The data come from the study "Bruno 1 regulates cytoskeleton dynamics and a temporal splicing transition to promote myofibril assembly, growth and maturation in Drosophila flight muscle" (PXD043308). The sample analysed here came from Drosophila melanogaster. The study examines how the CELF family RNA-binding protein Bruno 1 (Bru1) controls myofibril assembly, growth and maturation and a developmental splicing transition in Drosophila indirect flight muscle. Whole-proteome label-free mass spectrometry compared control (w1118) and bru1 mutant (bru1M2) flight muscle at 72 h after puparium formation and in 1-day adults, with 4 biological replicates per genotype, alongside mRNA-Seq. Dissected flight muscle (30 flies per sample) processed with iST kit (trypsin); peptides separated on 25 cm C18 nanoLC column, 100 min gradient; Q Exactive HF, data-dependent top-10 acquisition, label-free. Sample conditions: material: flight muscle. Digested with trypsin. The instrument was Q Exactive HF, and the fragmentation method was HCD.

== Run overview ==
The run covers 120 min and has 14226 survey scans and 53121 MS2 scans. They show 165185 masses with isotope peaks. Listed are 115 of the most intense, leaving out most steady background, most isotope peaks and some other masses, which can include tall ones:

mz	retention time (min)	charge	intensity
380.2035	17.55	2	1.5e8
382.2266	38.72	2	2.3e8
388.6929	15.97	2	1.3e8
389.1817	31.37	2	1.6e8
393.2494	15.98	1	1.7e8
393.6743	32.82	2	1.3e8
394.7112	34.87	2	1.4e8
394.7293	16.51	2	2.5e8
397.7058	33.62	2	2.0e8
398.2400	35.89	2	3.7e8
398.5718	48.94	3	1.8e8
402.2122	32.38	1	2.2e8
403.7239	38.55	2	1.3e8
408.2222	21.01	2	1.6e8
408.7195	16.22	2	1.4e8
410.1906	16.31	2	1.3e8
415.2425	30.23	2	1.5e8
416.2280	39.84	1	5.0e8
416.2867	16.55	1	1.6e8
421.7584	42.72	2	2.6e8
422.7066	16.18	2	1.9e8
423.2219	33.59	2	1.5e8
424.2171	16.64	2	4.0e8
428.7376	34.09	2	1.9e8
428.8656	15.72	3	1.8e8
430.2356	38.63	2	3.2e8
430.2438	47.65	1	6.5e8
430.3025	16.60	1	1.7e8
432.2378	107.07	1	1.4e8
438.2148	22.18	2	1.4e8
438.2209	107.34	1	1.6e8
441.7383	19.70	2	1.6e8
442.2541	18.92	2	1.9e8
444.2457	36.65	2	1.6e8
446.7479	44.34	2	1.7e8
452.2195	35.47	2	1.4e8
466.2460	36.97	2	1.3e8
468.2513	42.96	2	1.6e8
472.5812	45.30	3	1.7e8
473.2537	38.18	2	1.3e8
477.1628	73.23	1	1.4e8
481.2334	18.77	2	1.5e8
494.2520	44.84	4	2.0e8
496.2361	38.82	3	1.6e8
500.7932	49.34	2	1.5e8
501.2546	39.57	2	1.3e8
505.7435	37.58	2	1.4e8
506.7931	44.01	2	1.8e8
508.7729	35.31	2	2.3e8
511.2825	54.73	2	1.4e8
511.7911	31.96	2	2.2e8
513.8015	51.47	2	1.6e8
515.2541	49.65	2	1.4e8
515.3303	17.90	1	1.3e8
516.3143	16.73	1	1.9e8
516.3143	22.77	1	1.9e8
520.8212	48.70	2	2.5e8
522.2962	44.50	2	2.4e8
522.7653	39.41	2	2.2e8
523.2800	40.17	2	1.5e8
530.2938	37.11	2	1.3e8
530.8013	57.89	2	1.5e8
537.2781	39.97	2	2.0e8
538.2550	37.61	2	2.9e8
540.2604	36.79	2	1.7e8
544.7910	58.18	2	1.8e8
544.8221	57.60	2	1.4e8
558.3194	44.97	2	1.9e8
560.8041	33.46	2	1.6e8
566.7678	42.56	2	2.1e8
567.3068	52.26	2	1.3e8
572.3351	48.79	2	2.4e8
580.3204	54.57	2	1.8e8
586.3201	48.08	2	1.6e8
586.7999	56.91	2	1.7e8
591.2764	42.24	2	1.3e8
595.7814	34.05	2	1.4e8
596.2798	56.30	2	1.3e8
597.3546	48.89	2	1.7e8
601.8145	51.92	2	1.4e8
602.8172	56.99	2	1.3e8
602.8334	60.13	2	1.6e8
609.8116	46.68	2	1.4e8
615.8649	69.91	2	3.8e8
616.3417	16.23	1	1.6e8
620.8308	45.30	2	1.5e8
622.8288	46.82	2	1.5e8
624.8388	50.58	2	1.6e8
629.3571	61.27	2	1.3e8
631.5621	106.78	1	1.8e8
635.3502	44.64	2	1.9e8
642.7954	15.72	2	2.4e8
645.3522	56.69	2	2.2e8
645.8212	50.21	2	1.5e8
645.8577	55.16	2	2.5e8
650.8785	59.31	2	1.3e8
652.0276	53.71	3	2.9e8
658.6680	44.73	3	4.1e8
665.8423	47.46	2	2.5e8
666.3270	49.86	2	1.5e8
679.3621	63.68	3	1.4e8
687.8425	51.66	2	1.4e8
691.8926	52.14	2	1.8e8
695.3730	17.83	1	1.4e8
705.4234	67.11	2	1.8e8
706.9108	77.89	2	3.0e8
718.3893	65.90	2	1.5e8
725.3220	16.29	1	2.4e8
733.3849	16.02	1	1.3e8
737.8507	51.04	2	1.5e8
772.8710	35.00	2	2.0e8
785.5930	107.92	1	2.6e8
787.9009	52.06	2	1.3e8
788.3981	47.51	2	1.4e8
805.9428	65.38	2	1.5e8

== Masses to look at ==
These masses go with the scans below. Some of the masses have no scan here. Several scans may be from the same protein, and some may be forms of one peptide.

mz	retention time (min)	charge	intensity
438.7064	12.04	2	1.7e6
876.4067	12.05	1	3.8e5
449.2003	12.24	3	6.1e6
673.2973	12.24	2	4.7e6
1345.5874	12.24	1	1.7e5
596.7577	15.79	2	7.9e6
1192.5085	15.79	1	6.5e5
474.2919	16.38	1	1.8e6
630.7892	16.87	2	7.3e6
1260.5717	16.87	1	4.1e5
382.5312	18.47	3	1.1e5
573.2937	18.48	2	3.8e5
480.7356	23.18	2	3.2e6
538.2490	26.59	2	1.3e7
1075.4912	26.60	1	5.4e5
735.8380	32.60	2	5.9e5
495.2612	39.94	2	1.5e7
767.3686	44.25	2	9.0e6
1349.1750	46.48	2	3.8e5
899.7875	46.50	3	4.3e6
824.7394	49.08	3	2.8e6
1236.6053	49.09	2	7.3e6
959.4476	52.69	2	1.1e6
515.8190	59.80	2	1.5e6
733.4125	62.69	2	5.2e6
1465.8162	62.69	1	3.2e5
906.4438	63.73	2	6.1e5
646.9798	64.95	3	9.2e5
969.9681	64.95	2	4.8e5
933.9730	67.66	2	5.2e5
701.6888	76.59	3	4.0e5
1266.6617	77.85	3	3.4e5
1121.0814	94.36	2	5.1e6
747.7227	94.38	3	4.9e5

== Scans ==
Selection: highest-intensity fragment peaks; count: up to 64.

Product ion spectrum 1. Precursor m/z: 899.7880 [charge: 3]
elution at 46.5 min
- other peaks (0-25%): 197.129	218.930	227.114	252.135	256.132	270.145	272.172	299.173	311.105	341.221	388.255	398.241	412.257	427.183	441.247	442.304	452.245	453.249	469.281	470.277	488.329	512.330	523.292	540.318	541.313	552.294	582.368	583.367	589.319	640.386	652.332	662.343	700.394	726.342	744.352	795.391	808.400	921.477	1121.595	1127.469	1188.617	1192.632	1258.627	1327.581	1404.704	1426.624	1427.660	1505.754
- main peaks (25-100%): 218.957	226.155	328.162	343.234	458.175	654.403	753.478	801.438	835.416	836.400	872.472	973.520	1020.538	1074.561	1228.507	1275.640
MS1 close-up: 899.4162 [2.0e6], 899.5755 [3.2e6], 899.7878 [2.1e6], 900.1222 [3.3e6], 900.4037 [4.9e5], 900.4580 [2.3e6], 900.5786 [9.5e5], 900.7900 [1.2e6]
Fragment annotation: 343.23 [y3]; 442.30 [y4]; 700.39 [y6]; 801.44 [y7]; 872.47 [y8]; 973.52 [y9]; 1074.56 [y10]; 1188.62 [y11]; 1275.64 [y12]; 1404.70 [y13]; 1505.75 [y14]; 226.16 [b2]; 523.29 [b5]; 652.33 [b6]; 921.48 [b9]; 1020.54 [b10]; 1121.60 [b11]; 1192.63 [b12]; 1258.63 [y12-NH3]; 744.35 [y14-H2O^2]; 552.29 [b11-H2O^2]; 252.14 [internal PAT-H2O]; 270.15 [internal PAT]; 427.18 [internal PAEE]
Best candidate: PKPAEEPATVTATESNTTATEEVPVK
Conf.: confident
Protein: A-kinase anchor protein 200 (Akap200, Q9VLL3)

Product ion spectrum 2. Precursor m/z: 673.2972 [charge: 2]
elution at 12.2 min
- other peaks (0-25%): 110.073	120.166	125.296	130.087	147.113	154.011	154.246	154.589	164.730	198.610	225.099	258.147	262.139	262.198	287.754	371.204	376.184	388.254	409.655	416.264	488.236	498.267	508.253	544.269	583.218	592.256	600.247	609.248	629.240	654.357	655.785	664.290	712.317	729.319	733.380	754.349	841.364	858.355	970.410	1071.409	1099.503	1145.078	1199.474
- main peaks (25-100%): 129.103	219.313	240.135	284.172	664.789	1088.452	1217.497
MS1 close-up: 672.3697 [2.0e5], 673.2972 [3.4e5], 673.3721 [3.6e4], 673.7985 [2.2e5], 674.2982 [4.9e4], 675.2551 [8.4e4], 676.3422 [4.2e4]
Fragment annotation: 147.11 [y1]; 262.14 [y2]; 376.18 [y3]; 592.26 [y5]; 729.32 [y6]; 858.36 [y7]; 1088.45 [y9]; 1217.50 [y10]; 609.25 [y10^2]; 258.15 [b2]; 488.24 [b4]; 754.35 [b6]; 841.36 [b7]; 970.41 [b8]; 1199.47 [b10]; 600.25 [b10^2]; 129.10 [y1-H2O]; 130.09 [y1-NH3]; 1071.41 [y9-NH3]; 240.14 [b2-H2O]; 664.29 [precursor-H2O^2]; 664.79 [precursor-NH3^2]; 225.10 [internal HS]; 110.07 [immonium H]
Best candidate: KETEEHSENDK
Conf.: confident
Protein: A-kinase anchor protein 200 (Akap200, Q9VLL3)

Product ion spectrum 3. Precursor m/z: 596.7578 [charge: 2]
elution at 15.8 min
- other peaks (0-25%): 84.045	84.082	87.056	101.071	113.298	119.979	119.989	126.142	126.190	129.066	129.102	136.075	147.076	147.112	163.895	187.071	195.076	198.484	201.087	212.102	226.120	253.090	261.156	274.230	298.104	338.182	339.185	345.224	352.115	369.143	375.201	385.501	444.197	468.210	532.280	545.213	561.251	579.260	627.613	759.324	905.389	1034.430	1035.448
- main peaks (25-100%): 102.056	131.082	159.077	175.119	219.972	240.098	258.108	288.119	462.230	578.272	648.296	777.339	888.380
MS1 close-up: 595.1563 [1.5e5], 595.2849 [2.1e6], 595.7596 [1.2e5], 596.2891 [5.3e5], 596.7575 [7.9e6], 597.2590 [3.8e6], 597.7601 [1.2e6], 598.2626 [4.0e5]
Fragment annotation: 147.11 [y1]; 261.16 [y2]; 375.20 [y3]; 462.23 [y4]; 648.30 [y6]; 777.34 [y7]; 905.39 [y8]; 1034.43 [y9]; 159.08 [b2]; 288.12 [b3]; 545.21 [b5]; 129.10 [y1-H2O]; 759.32 [y7-H2O]; 888.38 [y8-NH3]; 444.20 [y8-H2O^2]; 131.08 [a2]; 187.07 [internal EG]; 201.09 [internal AE]; 240.10 [internal EQ-H2O]; 258.11 [internal EQ]; 84.05 [immonium E-H2O]; 84.08 [immonium K-NH3]; 87.06 [immonium N]; 101.07 [immonium Q]; 102.06 [immonium E]
Best candidate: SAEQEGESNNK
Conf.: confident
Protein: A-kinase anchor protein 200 (Akap200, Q9VLL3)

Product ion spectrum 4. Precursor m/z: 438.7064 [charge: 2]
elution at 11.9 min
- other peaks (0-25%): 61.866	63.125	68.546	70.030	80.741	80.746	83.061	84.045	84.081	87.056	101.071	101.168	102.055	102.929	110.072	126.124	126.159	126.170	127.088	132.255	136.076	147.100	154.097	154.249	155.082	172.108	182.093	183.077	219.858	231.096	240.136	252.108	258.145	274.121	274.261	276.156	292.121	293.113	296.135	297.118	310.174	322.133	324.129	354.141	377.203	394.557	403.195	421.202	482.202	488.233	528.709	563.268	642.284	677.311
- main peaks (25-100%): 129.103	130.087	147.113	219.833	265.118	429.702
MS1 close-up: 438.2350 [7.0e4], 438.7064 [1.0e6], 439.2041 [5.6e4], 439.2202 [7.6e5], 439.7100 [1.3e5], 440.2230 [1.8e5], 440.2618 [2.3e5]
Fragment annotation: 147.11 [y1]; 276.16 [y2]; 377.20 [y3]; 563.27 [y5]; 677.31 [y6]; 129.10 [y1-H2O]; 130.09 [y1-NH3]; 258.15 [y2-H2O]; 488.23 [y4-H2O]; 182.09 [b2-H2O]; 183.08 [b2-NH3]; 296.14 [b3-H2O]; 297.12 [b3-NH3]; 354.14 [b4-NH3]; 482.20 [b5-H2O]; 101.07 [a1]; 172.11 [a2]; 429.70 [precursor-H2O^2]; 231.10 [internal ET]; 84.05 [immonium E-H2O]; 84.08 [immonium K-NH3]; 87.06 [immonium N]; 102.06 [immonium E]
Best candidate: QANGETEK
Conf.: probable
Protein: A-kinase anchor protein 200 (Akap200, Q9VLL3)

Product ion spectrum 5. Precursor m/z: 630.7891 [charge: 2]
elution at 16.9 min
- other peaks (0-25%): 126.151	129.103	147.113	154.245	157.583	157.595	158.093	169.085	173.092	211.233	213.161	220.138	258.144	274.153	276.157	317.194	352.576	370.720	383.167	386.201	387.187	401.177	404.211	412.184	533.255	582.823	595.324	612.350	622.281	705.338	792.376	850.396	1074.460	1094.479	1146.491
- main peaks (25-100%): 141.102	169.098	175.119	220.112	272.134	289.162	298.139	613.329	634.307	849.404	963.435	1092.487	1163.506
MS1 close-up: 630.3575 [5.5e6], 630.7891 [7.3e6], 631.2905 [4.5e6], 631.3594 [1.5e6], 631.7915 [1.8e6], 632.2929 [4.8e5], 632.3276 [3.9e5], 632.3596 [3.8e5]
Fragment annotation: 147.11 [y1]; 276.16 [y2]; 404.21 [y3]; 533.26 [y4]; 634.31 [y5]; 705.34 [y6]; 792.38 [y7]; 849.40 [y8]; 963.44 [y9]; 1092.49 [y10]; 1163.51 [y11]; 169.10 [b2]; 298.14 [b3]; 412.18 [b4]; 129.10 [y1-H2O]; 258.14 [y2-H2O]; 386.20 [y3-H2O]; 387.19 [y3-NH3]; 1074.46 [y10-H2O]; 1146.49 [y11-NH3]; 141.10 [a2]; 622.28 [precursor-NH3^2]; 173.09 [internal AT]
Best candidate: PAENGSATEQEK
Conf.: confident
Protein: A-kinase anchor protein 200 (Akap200, Q9VLL3)

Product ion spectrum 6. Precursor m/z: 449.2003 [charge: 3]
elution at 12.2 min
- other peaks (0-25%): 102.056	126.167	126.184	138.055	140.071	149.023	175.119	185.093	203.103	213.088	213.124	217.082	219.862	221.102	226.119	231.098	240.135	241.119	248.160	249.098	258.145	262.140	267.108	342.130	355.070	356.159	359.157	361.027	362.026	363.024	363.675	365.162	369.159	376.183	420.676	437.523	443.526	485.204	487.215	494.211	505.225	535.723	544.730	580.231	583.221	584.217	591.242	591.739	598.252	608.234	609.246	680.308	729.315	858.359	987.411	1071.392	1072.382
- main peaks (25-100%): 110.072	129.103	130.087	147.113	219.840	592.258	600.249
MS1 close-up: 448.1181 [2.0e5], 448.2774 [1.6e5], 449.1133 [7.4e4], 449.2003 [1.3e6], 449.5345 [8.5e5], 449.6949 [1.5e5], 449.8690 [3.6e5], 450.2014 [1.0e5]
The same neutral mass as scan 2, at another charge and at about the same time. The peaks in common include scan 2's b10^2, y1, y2, y3, y5, y6, y7 and y10^2.
Fragment annotation: 147.11 [y1]; 262.14 [y2]; 376.18 [y3]; 505.23 [y4]; 592.26 [y5]; 729.32 [y6]; 365.16 [y6^2]; 858.36 [y7]; 987.41 [y8]; 494.21 [y8^2]; 544.73 [y9^2]; 609.25 [y10^2]; 258.15 [b2]; 600.25 [b10^2]; 129.10 [y1-H2O]; 130.09 [y1-NH3]; 359.16 [y3-NH3]; 487.22 [y4-H2O]; 356.16 [y6-H2O^2]; 420.68 [y7-H2O^2]; 485.20 [y8-H2O^2]; 535.72 [y9-H2O^2]; 240.14 [b2-H2O]; 241.12 [b2-NH3]; 369.16 [b6-NH3^2]; 591.24 [b10-H2O^2]; 443.53 [precursor-NH3^3]; 203.10 [internal ET-CO]; 213.09 [internal ET-H2O]; 217.08 [internal SE]; 231.10 [internal ET]; 249.10 [internal EH-H2O]; 267.11 [internal EH]; 102.06 [immonium E]; 110.07 [immonium H]
Best candidate: KETEEHSENDK
Conf.: confident
Protein: A-kinase anchor protein 200 (Akap200, Q9VLL3)

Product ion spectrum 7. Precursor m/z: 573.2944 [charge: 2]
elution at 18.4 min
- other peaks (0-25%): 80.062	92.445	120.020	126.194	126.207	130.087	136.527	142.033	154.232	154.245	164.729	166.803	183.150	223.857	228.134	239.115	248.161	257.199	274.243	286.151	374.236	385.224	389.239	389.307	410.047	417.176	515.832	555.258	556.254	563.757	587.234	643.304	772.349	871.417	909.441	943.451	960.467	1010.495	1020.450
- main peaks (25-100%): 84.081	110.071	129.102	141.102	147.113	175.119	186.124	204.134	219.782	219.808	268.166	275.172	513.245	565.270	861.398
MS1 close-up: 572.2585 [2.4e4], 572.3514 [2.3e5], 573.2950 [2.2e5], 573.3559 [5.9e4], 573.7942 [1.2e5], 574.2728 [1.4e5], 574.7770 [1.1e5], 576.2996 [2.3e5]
Fragment annotation: 147.11 [y1]; 204.13 [y2]; 275.17 [y3]; 374.24 [y4]; 861.40 [y9]; 960.47 [y10]; 643.30 [b6]; 772.35 [b7]; 871.42 [b8]; 129.10 [y1-H2O]; 130.09 [y1-NH3]; 186.12 [y2-H2O]; 268.17 [b2-NH3]; 257.20 [a2]; 228.13 [internal VAG]; 84.08 [immonium K-NH3]
Best candidate: K(cam)VGEGDEVAGK
Conf.: probable
Next best: (cam)-KVGEGDEVAGK, unlikely
The peaks do not settle the modification site.
Protein: A-kinase anchor protein 200 (Akap200, Q9VLL3)

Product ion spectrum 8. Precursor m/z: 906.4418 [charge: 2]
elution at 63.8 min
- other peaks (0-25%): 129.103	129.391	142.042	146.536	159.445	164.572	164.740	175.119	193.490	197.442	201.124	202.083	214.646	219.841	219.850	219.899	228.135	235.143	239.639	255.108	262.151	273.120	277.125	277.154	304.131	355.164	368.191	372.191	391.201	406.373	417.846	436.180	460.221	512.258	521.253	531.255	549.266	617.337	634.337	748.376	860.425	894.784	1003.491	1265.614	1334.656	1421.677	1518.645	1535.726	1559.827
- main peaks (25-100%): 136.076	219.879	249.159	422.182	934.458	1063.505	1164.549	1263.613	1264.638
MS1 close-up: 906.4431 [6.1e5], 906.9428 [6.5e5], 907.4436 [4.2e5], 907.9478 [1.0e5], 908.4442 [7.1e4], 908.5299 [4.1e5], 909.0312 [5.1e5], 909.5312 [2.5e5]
Fragment annotation: 175.12 [y1]; 262.15 [y2]; 422.18 [y3]; 521.25 [y4]; 634.34 [y5]; 748.38 [y6]; 934.46 [y7]; 1063.51 [y8]; 1164.55 [y9]; 1263.61 [y10]; 1334.66 [y11]; 1421.68 [y12]; 1535.73 [y13]; 277.15 [b2]; 391.20 [b3]; 549.27 [b5]; 460.22 [b4-H2O]; 531.26 [b5-H2O]; 860.43 [b8-H2O]; 249.16 [a2]; 201.12 [internal VT]; 202.08 [internal NS]; 228.14 [internal LN]; 255.11 [internal NSA-H2O]; 273.12 [internal NSA]; 372.19 [internal NSAV]; 136.08 [immonium Y]
Best candidate: YLNSAVTEWNLVC(cam)SR
Conf.: confident
Protein: Organic cation transporter protein (Orct, Q9VCA2)

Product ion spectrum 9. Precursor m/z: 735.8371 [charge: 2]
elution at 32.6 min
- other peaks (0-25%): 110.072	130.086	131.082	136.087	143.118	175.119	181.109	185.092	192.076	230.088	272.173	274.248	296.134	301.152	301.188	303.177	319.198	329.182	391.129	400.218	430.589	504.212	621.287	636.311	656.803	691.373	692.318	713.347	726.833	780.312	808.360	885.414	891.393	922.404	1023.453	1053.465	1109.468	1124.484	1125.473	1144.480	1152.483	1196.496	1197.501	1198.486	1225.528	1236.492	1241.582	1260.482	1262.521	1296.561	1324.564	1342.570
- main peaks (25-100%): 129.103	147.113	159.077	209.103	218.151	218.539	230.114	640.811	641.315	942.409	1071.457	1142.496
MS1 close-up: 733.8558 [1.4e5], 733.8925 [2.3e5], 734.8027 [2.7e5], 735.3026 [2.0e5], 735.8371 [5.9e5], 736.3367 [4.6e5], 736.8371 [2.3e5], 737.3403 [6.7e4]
Fragment annotation: 147.11 [y1]; 218.15 [y2]; 319.20 [y3]; 713.35 [y7]; 942.41 [y10]; 1071.46 [y11]; 1142.50 [y12]; 621.29 [y13^2]; 656.80 [y14^2]; 692.32 [y15^2]; 159.08 [b2]; 230.11 [b3]; 329.18 [b4]; 400.22 [b5]; 1152.48 [b13]; 1324.56 [b15]; 129.10 [y1-H2O]; 130.09 [y1-NH3]; 301.19 [y3-H2O]; 1124.48 [y12-H2O]; 1125.47 [y12-NH3]; 131.08 [a2]; 1296.56 [a15]; 726.83 [precursor-H2O^2]
Best candidate: SAAVAEGGDAVAETAK plus an aluminium ion in place of three protons (+23.958 Da), site not determined
Conf.: probable
Protein: A-kinase anchor protein 200 (Akap200, Q9VLL3)

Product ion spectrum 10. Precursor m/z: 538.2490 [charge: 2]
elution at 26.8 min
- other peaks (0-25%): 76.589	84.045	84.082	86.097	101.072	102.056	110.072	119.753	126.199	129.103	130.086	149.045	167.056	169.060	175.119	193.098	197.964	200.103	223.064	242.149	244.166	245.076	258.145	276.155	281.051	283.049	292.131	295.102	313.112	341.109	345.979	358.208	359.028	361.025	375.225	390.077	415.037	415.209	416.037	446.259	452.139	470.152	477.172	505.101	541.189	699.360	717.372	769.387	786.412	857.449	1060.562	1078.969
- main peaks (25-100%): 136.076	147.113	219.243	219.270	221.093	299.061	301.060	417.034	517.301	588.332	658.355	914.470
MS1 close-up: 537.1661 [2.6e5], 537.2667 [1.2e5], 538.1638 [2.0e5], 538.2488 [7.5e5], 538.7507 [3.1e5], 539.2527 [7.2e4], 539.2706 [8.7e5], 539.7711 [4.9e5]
Fragment annotation: 147.11 [y1]; 276.16 [y2]; 375.23 [y3]; 446.26 [y4]; 517.30 [y5]; 588.33 [y6]; 717.37 [y7]; 129.10 [y1-H2O]; 130.09 [y1-NH3]; 258.15 [y2-H2O]; 699.36 [y7-H2O]; 169.06 [b2-H2O]; 341.11 [b4-H2O]; 470.15 [b5-H2O]; 541.19 [b6-H2O]; 102.06 [a1]; 242.15 [internal AAV]; 84.05 [immonium E-H2O]; 84.08 [immonium K-NH3]
Best candidate: EGGDEAAAVEK
Conf.: confident
Protein: A-kinase anchor protein 200 (Akap200, Q9VLL3)

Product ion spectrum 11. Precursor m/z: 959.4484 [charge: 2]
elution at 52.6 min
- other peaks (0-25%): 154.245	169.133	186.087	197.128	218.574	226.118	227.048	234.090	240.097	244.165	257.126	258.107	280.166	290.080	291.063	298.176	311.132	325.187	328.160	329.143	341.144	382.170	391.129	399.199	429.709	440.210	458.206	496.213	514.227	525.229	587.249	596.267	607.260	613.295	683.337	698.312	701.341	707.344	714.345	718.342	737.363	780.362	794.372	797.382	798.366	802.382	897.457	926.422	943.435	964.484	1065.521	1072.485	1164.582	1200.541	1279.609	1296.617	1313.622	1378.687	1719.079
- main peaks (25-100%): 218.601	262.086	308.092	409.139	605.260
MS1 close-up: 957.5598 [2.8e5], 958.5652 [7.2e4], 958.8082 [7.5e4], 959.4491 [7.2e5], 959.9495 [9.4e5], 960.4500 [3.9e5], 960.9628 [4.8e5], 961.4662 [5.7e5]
Fragment annotation: 308.09 [y2]; 409.14 [y3]; 605.26 [y5]; 718.34 [y6]; 186.09 [b2]; 257.13 [b3]; 328.16 [b4]; 399.20 [b5]; 514.23 [b6]; 613.30 [b7]; 714.35 [b8]; 943.44 [b10]; 1072.49 [b11]; 1200.54 [b12]; 1313.62 [b13]; 290.08 [y2-H2O]; 391.13 [y3-H2O]; 587.25 [y5-H2O]; 240.10 [b3-NH3]; 311.13 [b4-NH3]; 382.17 [b5-NH3]; 496.21 [b6-H2O]; 596.27 [b7-NH3]; 797.38 [b9-H2O]; 798.37 [b9-NH3]; 926.42 [b10-NH3]; 1296.62 [b13-NH3]; 169.13 [internal PV-CO]; 197.13 [internal PV]; 234.09 [internal TC(cam)-CO]; 258.11 [internal QE]; 262.09 [internal TC(cam)]; 280.17 [internal PVT-H2O]; 298.18 [internal PVT]; 329.14 [internal AAAD]; 458.21 [internal PVTC(cam)]
Best candidate: NAAAADVTTQEQLPVTC(cam)E
Conf.: confident
Protein: A-kinase anchor protein 200 (Akap200, Q9VLL3)

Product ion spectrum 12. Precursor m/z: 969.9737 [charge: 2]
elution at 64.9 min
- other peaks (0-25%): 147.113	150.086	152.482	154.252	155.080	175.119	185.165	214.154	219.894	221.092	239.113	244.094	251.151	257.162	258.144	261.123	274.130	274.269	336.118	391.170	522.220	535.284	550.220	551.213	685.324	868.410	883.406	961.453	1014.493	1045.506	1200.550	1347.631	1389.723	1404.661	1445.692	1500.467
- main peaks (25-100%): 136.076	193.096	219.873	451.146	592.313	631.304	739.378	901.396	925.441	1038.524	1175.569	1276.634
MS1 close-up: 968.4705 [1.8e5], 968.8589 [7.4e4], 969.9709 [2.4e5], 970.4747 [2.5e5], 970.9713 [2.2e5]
Fragment annotation: 147.11 [y1]; 535.28 [y4]; 592.31 [y5]; 739.38 [y6]; 868.41 [y7]; 925.44 [y8]; 1038.52 [y9]; 1175.57 [y10]; 1276.63 [y11]; 1389.72 [y12]; 221.09 [b2]; 336.12 [b3]; 451.15 [b4]; 550.22 [b5]; 901.40 [b8]; 1014.49 [b9]; 1200.55 [b11]; 1347.63 [b12]; 1404.66 [b13]; 257.16 [y2-H2O]; 258.14 [y2-NH3]; 883.41 [b8-H2O]; 193.10 [a2]; 522.22 [a5]; 961.45 [precursor-NH3^2]; 155.08 [internal GP]; 239.11 [internal TH]; 251.15 [internal HL]; 261.12 [internal PY]; 136.08 [immonium Y]
Best candidate: GYDDVITHLGEFGPYQK
Conf.: probable
Protein: Organic cation transporter protein (Orct, Q9VCA2)

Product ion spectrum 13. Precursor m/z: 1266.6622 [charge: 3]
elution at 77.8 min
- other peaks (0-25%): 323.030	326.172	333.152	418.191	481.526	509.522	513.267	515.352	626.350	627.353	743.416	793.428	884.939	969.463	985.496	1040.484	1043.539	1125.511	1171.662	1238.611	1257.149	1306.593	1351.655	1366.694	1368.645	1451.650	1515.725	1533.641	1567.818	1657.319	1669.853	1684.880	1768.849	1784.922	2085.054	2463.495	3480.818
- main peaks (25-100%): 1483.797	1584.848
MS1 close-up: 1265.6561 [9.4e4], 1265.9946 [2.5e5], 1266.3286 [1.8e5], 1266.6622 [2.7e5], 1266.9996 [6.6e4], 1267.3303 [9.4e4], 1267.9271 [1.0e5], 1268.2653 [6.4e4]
Fragment annotation: 515.35 [y5]; 1171.66 [y11]; 1483.80 [y14]; 1584.85 [y15]; 418.19 [b4]; 1366.69 [b13]; 1768.85 [b17]; 884.94 [b17^2]; 1567.82 [y15-NH3]; 513.27 [b5-H2O]; 626.35 [b6-H2O]; 627.35 [b6-H2O+i]
Best candidate: TTNTILPTSHTQASSEVIETVTPSQAEEEVVAAIIK via the M+3 peak
Conf.: possible
Protein: a variant or close relative of A-kinase anchor protein 200 (Akap200, Q9VLL3), if the peptide is right

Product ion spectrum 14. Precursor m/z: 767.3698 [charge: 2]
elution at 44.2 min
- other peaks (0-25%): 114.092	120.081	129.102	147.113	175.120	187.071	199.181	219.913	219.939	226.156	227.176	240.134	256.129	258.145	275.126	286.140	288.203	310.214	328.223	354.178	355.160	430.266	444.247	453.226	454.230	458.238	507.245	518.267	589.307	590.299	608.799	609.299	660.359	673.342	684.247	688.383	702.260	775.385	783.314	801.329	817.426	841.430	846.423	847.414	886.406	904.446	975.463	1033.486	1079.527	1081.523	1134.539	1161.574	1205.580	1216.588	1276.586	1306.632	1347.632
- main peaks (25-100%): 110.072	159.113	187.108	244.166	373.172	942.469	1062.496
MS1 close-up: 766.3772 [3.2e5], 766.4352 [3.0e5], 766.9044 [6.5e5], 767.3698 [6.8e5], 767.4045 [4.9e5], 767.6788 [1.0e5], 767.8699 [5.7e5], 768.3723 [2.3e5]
Fragment annotation: 147.11 [y1]; 244.17 [y2]; 430.27 [y4]; 660.36 [y6]; 775.39 [y7]; 846.42 [y8]; 975.46 [y9]; 1062.50 [y10]; 1161.57 [y11]; 1276.59 [y12]; 1347.63 [y13]; 187.11 [b2]; 258.15 [b3]; 373.17 [b4]; 129.10 [y1-H2O]; 226.16 [y2-H2O]; 240.13 [b3-H2O]; 355.16 [b4-H2O]; 454.23 [b5-H2O]; 159.11 [a2]; 187.07 [internal AD]; 286.14 [internal VAD]
Best candidate: SVADVSEADTESVPK
Conf.: confident
Protein: A-kinase anchor protein 200 (Akap200, Q9VLL3)
Another precursor seems to contribute: LLTATESEVATQNR [z=2] - 175.12 [y1]; 227.18 [b2]; 328.22 [b3]; 518.27 [y4]; 589.31 [y5]; 904.45 [y8]; 1033.49 [y9]; 1134.54 [y10]; 1205.58 [y11]; 1306.63 [y12]

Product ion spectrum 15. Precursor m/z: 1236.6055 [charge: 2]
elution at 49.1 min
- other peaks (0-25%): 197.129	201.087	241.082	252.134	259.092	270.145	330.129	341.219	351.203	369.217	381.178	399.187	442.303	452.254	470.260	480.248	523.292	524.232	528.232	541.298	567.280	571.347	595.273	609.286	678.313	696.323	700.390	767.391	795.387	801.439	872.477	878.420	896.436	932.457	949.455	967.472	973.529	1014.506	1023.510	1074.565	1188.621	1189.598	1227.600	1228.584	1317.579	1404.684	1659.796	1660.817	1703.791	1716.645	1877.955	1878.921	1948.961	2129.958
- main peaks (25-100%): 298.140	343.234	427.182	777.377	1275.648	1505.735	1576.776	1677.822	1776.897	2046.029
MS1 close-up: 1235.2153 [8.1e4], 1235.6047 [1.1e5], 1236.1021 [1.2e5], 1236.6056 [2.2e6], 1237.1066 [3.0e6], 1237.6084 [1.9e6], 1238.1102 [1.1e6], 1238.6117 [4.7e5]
Compared with scan 1, the neutral mass is about 225.15 Da lighter. Recurring here: scan 1's y7, y8, y9, y10, y11, y12, y13 and y14. Shifted by that mass: scan 1's b5 to 298.14 (b3 here), b6 to 427.18 (b4 here), b9 to 696.32 (b7 here), b10 to 795.39 (b8 here), b11 to 896.44 (b9 here).
Fragment annotation: 343.23 [y3]; 442.30 [y4]; 571.35 [y5]; 700.39 [y6]; 801.44 [y7]; 872.48 [y8]; 973.53 [y9]; 1074.57 [y10]; 1188.62 [y11]; 1275.65 [y12]; 1404.68 [y13]; 1505.74 [y14]; 1576.78 [y15]; 1677.82 [y16]; 1776.90 [y17]; 1877.96 [y18]; 1948.96 [y19]; 2046.03 [y20]; 1023.51 [y20^2]; 298.14 [b3]; 427.18 [b4]; 524.23 [b5]; 595.27 [b6]; 696.32 [b7]; 795.39 [b8]; 896.44 [b9]; 967.47 [b10]; 2129.96 [b21]; 1659.80 [y16-H2O]; 1660.82 [y16-NH3]; 1014.51 [y20-H2O^2]; 678.31 [b7-H2O]; 777.38 [b8-H2O]; 878.42 [b9-H2O]; 949.46 [b10-H2O]; 270.15 [a3]; 399.19 [a4]; 567.28 [a6]; 767.39 [a8]; 1227.60 [precursor-H2O^2]; 197.13 [internal VP]; 201.09 [internal AE]; 241.08 [internal EE-H2O]; 259.09 [internal EE]; 330.13 [internal AEE]; 369.22 [internal PATV]; 470.26 [internal PATVT]; 541.30 [internal PATVTA]
Best candidate: PAEEPATVTATESNTTATEEVPVK
Conf.: confident
Protein: A-kinase anchor protein 200 (Akap200, Q9VLL3)

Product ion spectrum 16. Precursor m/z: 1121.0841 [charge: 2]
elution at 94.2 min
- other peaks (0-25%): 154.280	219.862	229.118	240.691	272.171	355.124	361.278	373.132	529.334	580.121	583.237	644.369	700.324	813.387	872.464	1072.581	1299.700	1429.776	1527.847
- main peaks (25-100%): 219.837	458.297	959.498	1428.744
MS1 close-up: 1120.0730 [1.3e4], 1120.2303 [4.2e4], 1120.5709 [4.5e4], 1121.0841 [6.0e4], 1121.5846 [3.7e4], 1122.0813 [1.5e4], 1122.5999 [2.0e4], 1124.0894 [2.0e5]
Fragment annotation: 458.30 [y4]; 529.33 [y5]; 644.37 [y6]; 872.46 [y8]; 959.50 [y9]; 1072.58 [y10]; 1299.70 [y12]; 1428.74 [y13]; 1527.85 [y14]; 373.13 [b3]; 813.39 [b7]; 355.12 [b3-H2O]; 583.24 [b5-H2O]; 229.12 [internal ID]
Best candidate: ENEIDLVENIISDLDAPITK
Conf.: confident
Protein: A-kinase anchor protein 200 (Akap200, Q9VLL3)

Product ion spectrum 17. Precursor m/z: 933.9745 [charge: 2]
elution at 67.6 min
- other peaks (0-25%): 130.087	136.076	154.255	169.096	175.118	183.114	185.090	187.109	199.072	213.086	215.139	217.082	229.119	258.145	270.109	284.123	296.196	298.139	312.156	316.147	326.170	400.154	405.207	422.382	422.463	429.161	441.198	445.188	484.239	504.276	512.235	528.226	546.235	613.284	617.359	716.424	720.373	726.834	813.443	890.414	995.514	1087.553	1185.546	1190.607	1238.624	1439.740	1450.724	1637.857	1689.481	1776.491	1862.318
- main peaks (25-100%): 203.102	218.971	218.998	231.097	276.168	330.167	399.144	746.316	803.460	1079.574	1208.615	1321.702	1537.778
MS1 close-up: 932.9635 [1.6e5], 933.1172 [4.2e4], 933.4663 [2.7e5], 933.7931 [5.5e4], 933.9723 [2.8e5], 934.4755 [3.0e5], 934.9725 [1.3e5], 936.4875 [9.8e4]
Fragment annotation: 175.12 [y1]; 276.17 [y2]; 405.21 [y3]; 504.28 [y4]; 617.36 [y5]; 716.42 [y6]; 803.46 [y7]; 1079.57 [y9]; 1208.62 [y10]; 1321.70 [y11]; 1450.72 [y12]; 1537.78 [y13]; 231.10 [b2]; 330.17 [b3]; 546.24 [b5]; 1190.61 [y10-H2O]; 213.09 [b2-H2O]; 312.16 [b3-H2O]; 528.23 [b5-H2O]; 203.10 [a2]; 169.10 [internal VS-H2O]; 187.11 [internal VS]; 199.07 [internal SE-H2O]; 217.08 [internal SE]; 229.12 [internal EV]; 298.14 [internal EVS-H2O]; 316.15 [internal EVS]
Best candidate: TEVSEIEFESVIVETR
Conf.: confident
Protein: A-kinase anchor protein 200 (Akap200, Q9VLL3)

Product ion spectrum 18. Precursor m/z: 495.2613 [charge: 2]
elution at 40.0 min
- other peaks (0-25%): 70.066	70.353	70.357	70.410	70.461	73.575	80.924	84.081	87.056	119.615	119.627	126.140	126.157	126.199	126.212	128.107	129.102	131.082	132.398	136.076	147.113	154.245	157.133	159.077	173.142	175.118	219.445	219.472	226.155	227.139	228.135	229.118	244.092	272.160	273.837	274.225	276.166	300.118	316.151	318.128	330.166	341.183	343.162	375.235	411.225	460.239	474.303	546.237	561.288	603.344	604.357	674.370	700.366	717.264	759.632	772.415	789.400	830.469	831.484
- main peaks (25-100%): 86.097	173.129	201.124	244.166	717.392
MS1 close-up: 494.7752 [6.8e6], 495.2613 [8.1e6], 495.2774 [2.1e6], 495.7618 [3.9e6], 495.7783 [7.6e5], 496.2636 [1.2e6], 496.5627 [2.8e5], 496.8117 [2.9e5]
Fragment annotation: 147.11 [y1]; 244.17 [y2]; 460.24 [y4]; 561.29 [y5]; 674.37 [y6]; 789.40 [y7]; 201.12 [b2]; 316.15 [b3]; 129.10 [y1-H2O]; 226.16 [y2-H2O]; 227.14 [y2-NH3]; 341.18 [y3-H2O]; 411.23 [b4-H2O]; 173.13 [a2]; 229.12 [internal ID]; 300.12 [internal TTD-H2O]; 318.13 [internal TTD]; 330.17 [internal DIT]; 70.07 [immonium P]; 84.08 [immonium K-NH3]; 86.10 [immonium L/I]
Best candidate: SIDITTDPK
Conf.: confident
Protein: A-kinase anchor protein 200 (Akap200, Q9VLL3)
Another precursor seems to contribute: SAINEVVTR [z=2] - 159.08 [b2]; 175.12 [y1]; 272.16 [b3]; 276.17 [y2]; 375.24 [y3]; 474.30 [y4]; 603.34 [y5]; 717.39 [y6]; 830.47 [y7]

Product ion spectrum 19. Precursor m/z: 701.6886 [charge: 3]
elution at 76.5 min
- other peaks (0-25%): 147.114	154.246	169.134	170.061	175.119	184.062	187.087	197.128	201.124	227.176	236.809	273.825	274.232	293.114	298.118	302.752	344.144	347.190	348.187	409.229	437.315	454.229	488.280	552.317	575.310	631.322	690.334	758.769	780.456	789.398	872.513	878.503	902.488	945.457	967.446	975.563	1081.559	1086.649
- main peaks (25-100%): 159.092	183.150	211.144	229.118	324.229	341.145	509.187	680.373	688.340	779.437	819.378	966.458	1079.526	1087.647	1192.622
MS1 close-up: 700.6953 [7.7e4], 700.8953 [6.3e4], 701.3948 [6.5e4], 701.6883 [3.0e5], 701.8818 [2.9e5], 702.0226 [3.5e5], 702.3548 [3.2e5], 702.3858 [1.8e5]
Fragment annotation: 147.11 [y1]; 347.19 [y3]; 575.31 [y5]; 690.33 [y6]; 789.40 [y7]; 902.49 [y8]; 229.12 [b2]; 201.12 [a2]
Best candidate: VEVPNEIYEQLVDEVAEK
Conf.: probable
Protein: Organic cation transporter protein (Orct, Q9VCA2)

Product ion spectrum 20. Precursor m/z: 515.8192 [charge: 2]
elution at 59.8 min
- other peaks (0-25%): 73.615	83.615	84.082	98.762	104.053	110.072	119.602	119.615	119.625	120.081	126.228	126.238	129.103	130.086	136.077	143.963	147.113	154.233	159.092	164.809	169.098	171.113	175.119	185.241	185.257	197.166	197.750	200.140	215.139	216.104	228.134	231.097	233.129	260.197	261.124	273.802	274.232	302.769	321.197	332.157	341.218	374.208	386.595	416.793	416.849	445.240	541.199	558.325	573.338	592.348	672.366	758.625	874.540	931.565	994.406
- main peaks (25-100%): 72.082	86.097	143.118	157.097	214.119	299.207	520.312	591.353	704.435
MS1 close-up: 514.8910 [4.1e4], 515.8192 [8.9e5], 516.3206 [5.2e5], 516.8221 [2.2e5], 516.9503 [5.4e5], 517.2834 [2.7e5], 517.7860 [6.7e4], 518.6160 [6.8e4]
Fragment annotation: 147.11 [y1]; 260.20 [y2]; 520.31 [y4]; 591.35 [y5]; 704.44 [y6]; 874.54 [y8]; 931.57 [y9]; 157.10 [b2]; 214.12 [b3]; 130.09 [y1-NH3]; 129.10 [a2]; 143.12 [internal GI-CO]; 169.10 [internal AP]; 171.11 [internal GI]; 228.13 [internal GGI]; 233.13 [internal PY-CO]; 261.12 [internal PY]; 341.22 [internal GGIL]; 374.21 [internal PYL]; 72.08 [immonium V]; 84.08 [immonium K-NH3]; 86.10 [immonium L/I]; 136.08 [immonium Y]
Best candidate: VGGILAPYLK
Conf.: confident
Protein: Organic cation transporter protein (Orct, Q9VCA2)

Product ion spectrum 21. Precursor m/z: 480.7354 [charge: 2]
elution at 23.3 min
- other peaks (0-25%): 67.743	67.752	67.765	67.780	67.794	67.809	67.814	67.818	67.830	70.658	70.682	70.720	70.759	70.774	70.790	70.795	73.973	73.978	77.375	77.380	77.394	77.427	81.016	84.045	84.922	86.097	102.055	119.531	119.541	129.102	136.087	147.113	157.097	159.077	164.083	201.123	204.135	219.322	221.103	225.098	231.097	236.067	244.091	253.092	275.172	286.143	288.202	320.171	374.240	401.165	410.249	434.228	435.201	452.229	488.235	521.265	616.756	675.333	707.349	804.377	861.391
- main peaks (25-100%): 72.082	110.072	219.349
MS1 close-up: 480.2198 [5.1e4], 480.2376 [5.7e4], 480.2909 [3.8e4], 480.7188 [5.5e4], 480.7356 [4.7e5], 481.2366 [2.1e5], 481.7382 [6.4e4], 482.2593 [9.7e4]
Relative to scan 7, this peptide measures about 185.12 Da lighter. Shared peaks include scan 7's y1, y2, y3, y4 and y9.
Fragment annotation: 147.11 [y1]; 204.14 [y2]; 275.17 [y3]; 374.24 [y4]; 675.33 [y7]; 804.38 [y8]; 861.39 [y9]; 157.10 [b2]; 286.14 [b3]; 129.10 [a2]; 244.09 [internal GEG]; 401.17 [internal GDEV]; 72.08 [immonium V]; 84.05 [immonium E-H2O]; 102.06 [immonium E]
Best candidate: VGEGDEVAGK
Conf.: confident
Protein: A-kinase anchor protein 200 (Akap200, Q9VLL3)

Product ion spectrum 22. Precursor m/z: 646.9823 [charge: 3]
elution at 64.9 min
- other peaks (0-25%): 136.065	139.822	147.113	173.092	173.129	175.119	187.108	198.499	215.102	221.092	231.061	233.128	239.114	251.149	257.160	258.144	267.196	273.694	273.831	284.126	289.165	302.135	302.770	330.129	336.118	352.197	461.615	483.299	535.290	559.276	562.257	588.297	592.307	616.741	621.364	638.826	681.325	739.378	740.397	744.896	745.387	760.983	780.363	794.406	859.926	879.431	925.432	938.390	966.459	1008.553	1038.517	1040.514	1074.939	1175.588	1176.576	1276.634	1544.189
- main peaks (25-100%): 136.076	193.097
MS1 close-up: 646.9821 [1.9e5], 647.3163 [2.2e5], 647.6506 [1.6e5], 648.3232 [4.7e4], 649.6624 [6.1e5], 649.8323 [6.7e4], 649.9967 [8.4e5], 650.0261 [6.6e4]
The same neutral mass as scan 12, in a different charge state and at about the same time. Recurring here: scan 12's y1, y4, y5, y6, y8, y9, y10 and y11.
Fragment annotation: 147.11 [y1]; 535.29 [y4]; 592.31 [y5]; 739.38 [y6]; 925.43 [y8]; 1038.52 [y9]; 1175.59 [y10]; 588.30 [y10^2]; 1276.63 [y11]; 638.83 [y11^2]; 744.90 [y13^2]; 859.93 [y15^2]; 221.09 [b2]; 336.12 [b3]; 257.16 [y2-H2O]; 258.14 [y2-NH3]; 193.10 [a2]; 187.11 [internal DV-CO]; 215.10 [internal DV]; 231.06 [internal DD]; 239.11 [internal TH]; 251.15 [internal HL]; 330.13 [internal DDV]; 352.20 [internal ITH]; 136.08 [immonium Y]
Best candidate: GYDDVITHLGEFGPYQK
Conf.: confident
Protein: Organic cation transporter protein (Orct, Q9VCA2)

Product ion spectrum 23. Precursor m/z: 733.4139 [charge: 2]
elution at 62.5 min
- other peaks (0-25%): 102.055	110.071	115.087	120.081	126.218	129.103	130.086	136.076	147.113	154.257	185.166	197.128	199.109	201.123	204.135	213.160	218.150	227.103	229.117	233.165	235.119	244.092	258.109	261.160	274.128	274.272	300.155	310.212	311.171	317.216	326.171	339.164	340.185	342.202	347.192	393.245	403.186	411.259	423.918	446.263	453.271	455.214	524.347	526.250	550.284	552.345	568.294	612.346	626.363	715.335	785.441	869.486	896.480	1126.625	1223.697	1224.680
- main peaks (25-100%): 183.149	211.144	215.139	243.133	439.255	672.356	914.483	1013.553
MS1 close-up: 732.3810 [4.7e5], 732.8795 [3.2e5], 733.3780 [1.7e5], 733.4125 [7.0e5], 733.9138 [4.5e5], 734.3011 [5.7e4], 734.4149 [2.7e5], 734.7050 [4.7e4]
Fragment annotation: 147.11 [y1]; 218.15 [y2]; 347.19 [y3]; 446.26 [y4]; 672.36 [y6]; 785.44 [y7]; 914.48 [y8]; 1013.55 [y9]; 1126.63 [y10]; 1223.70 [y11]; 612.35 [y11^2]; 243.13 [b2]; 340.19 [b3]; 453.27 [b4]; 552.35 [b5]; 129.10 [y1-H2O]; 130.09 [y1-NH3]; 201.12 [y2-NH3]; 896.48 [y8-H2O]; 215.14 [a2]; 524.35 [a5]; 183.15 [internal PL-CO]; 185.17 [internal LV-CO]; 199.11 [internal EP-CO]; 211.14 [internal PL]; 213.16 [internal LV]; 227.10 [internal EP]; 229.12 [internal VE]; 300.16 [internal VEA]; 310.21 [internal PLV]; 326.17 [internal PEV]; 342.20 [internal LVE]; 439.26 [internal EPLV]; 455.21 [internal PEVE]; 526.25 [internal PEVEA]; 102.06 [immonium E]
Best candidate: IEPLVEIPEVEAK
Conf.: confident
Protein: A-kinase anchor protein 200 (Akap200, Q9VLL3)

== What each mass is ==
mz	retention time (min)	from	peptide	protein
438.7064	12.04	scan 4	QANGETEK	Akap200
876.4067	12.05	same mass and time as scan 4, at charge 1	QANGETEK	Akap200
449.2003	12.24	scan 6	KETEEHSENDK	Akap200
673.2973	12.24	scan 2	KETEEHSENDK	Akap200
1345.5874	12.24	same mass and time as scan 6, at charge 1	KETEEHSENDK	Akap200
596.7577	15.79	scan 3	SAEQEGESNNK	Akap200
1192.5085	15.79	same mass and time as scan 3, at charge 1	SAEQEGESNNK	Akap200
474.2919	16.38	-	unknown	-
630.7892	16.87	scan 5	PAENGSATEQEK	Akap200
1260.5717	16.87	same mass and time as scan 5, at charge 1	PAENGSATEQEK	Akap200
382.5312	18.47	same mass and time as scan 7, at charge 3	K(cam)VGEGDEVAGK (site uncertain)	Akap200
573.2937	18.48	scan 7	K(cam)VGEGDEVAGK (site uncertain)	Akap200
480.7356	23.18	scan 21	VGEGDEVAGK	Akap200
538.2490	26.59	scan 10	EGGDEAAAVEK	Akap200
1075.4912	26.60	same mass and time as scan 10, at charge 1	EGGDEAAAVEK	Akap200
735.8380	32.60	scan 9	SAAVAEGGDAVAETAK + an aluminium ion in place of three protons (+23.958 Da) (site open)	Akap200
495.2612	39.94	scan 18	SIDITTDPK	Akap200
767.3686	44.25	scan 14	SVADVSEADTESVPK	Akap200
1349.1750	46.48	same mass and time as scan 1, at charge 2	PKPAEEPATVTATESNTTATEEVPVK	Akap200
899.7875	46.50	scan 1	PKPAEEPATVTATESNTTATEEVPVK	Akap200
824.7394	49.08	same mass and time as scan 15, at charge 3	PAEEPATVTATESNTTATEEVPVK	Akap200
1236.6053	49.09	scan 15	PAEEPATVTATESNTTATEEVPVK	Akap200
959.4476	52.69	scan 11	NAAAADVTTQEQLPVTC(cam)E	Akap200
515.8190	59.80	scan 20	VGGILAPYLK	Orct
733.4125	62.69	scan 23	IEPLVEIPEVEAK	Akap200
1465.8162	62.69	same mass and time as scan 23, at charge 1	IEPLVEIPEVEAK	Akap200
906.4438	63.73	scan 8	YLNSAVTEWNLVC(cam)SR	Orct
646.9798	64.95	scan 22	GYDDVITHLGEFGPYQK	Orct
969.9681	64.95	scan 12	GYDDVITHLGEFGPYQK	Orct
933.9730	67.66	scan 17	TEVSEIEFESVIVETR	Akap200
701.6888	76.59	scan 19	VEVPNEIYEQLVDEVAEK	Orct
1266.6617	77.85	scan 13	TTNTILPTSHTQASSEVIETVTPSQAEEEVVAAIIK via the M+3 peak (uncertain)	a variant or close relative of Akap200, if the peptide is right
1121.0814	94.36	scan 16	ENEIDLVENIISDLDAPITK	Akap200
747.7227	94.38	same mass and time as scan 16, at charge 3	ENEIDLVENIISDLDAPITK	Akap200

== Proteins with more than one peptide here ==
- Scans 1, 2, 3, 4, 5, 6, 7, 9, 10, 11, 14, 15, 16, 17, 18, 21 and 23: 16 peptides of A-kinase anchor protein 200 (Akap200, Q9VLL3). These scans cover residues 9-28, 52-73, 80-95, 208-227, 241-266, 417-444, 450-465, 683-702, 715-725 and 736-753 of its 753 residues. Scan 13 may belong here too.
- Scans 8, 12, 19, 20 and 22: 4 peptides of Organic cation transporter protein (Orct, Q9VCA2). These scans cover residues 2-18, 112-126, 293-310 and 466-475 of its 548 residues.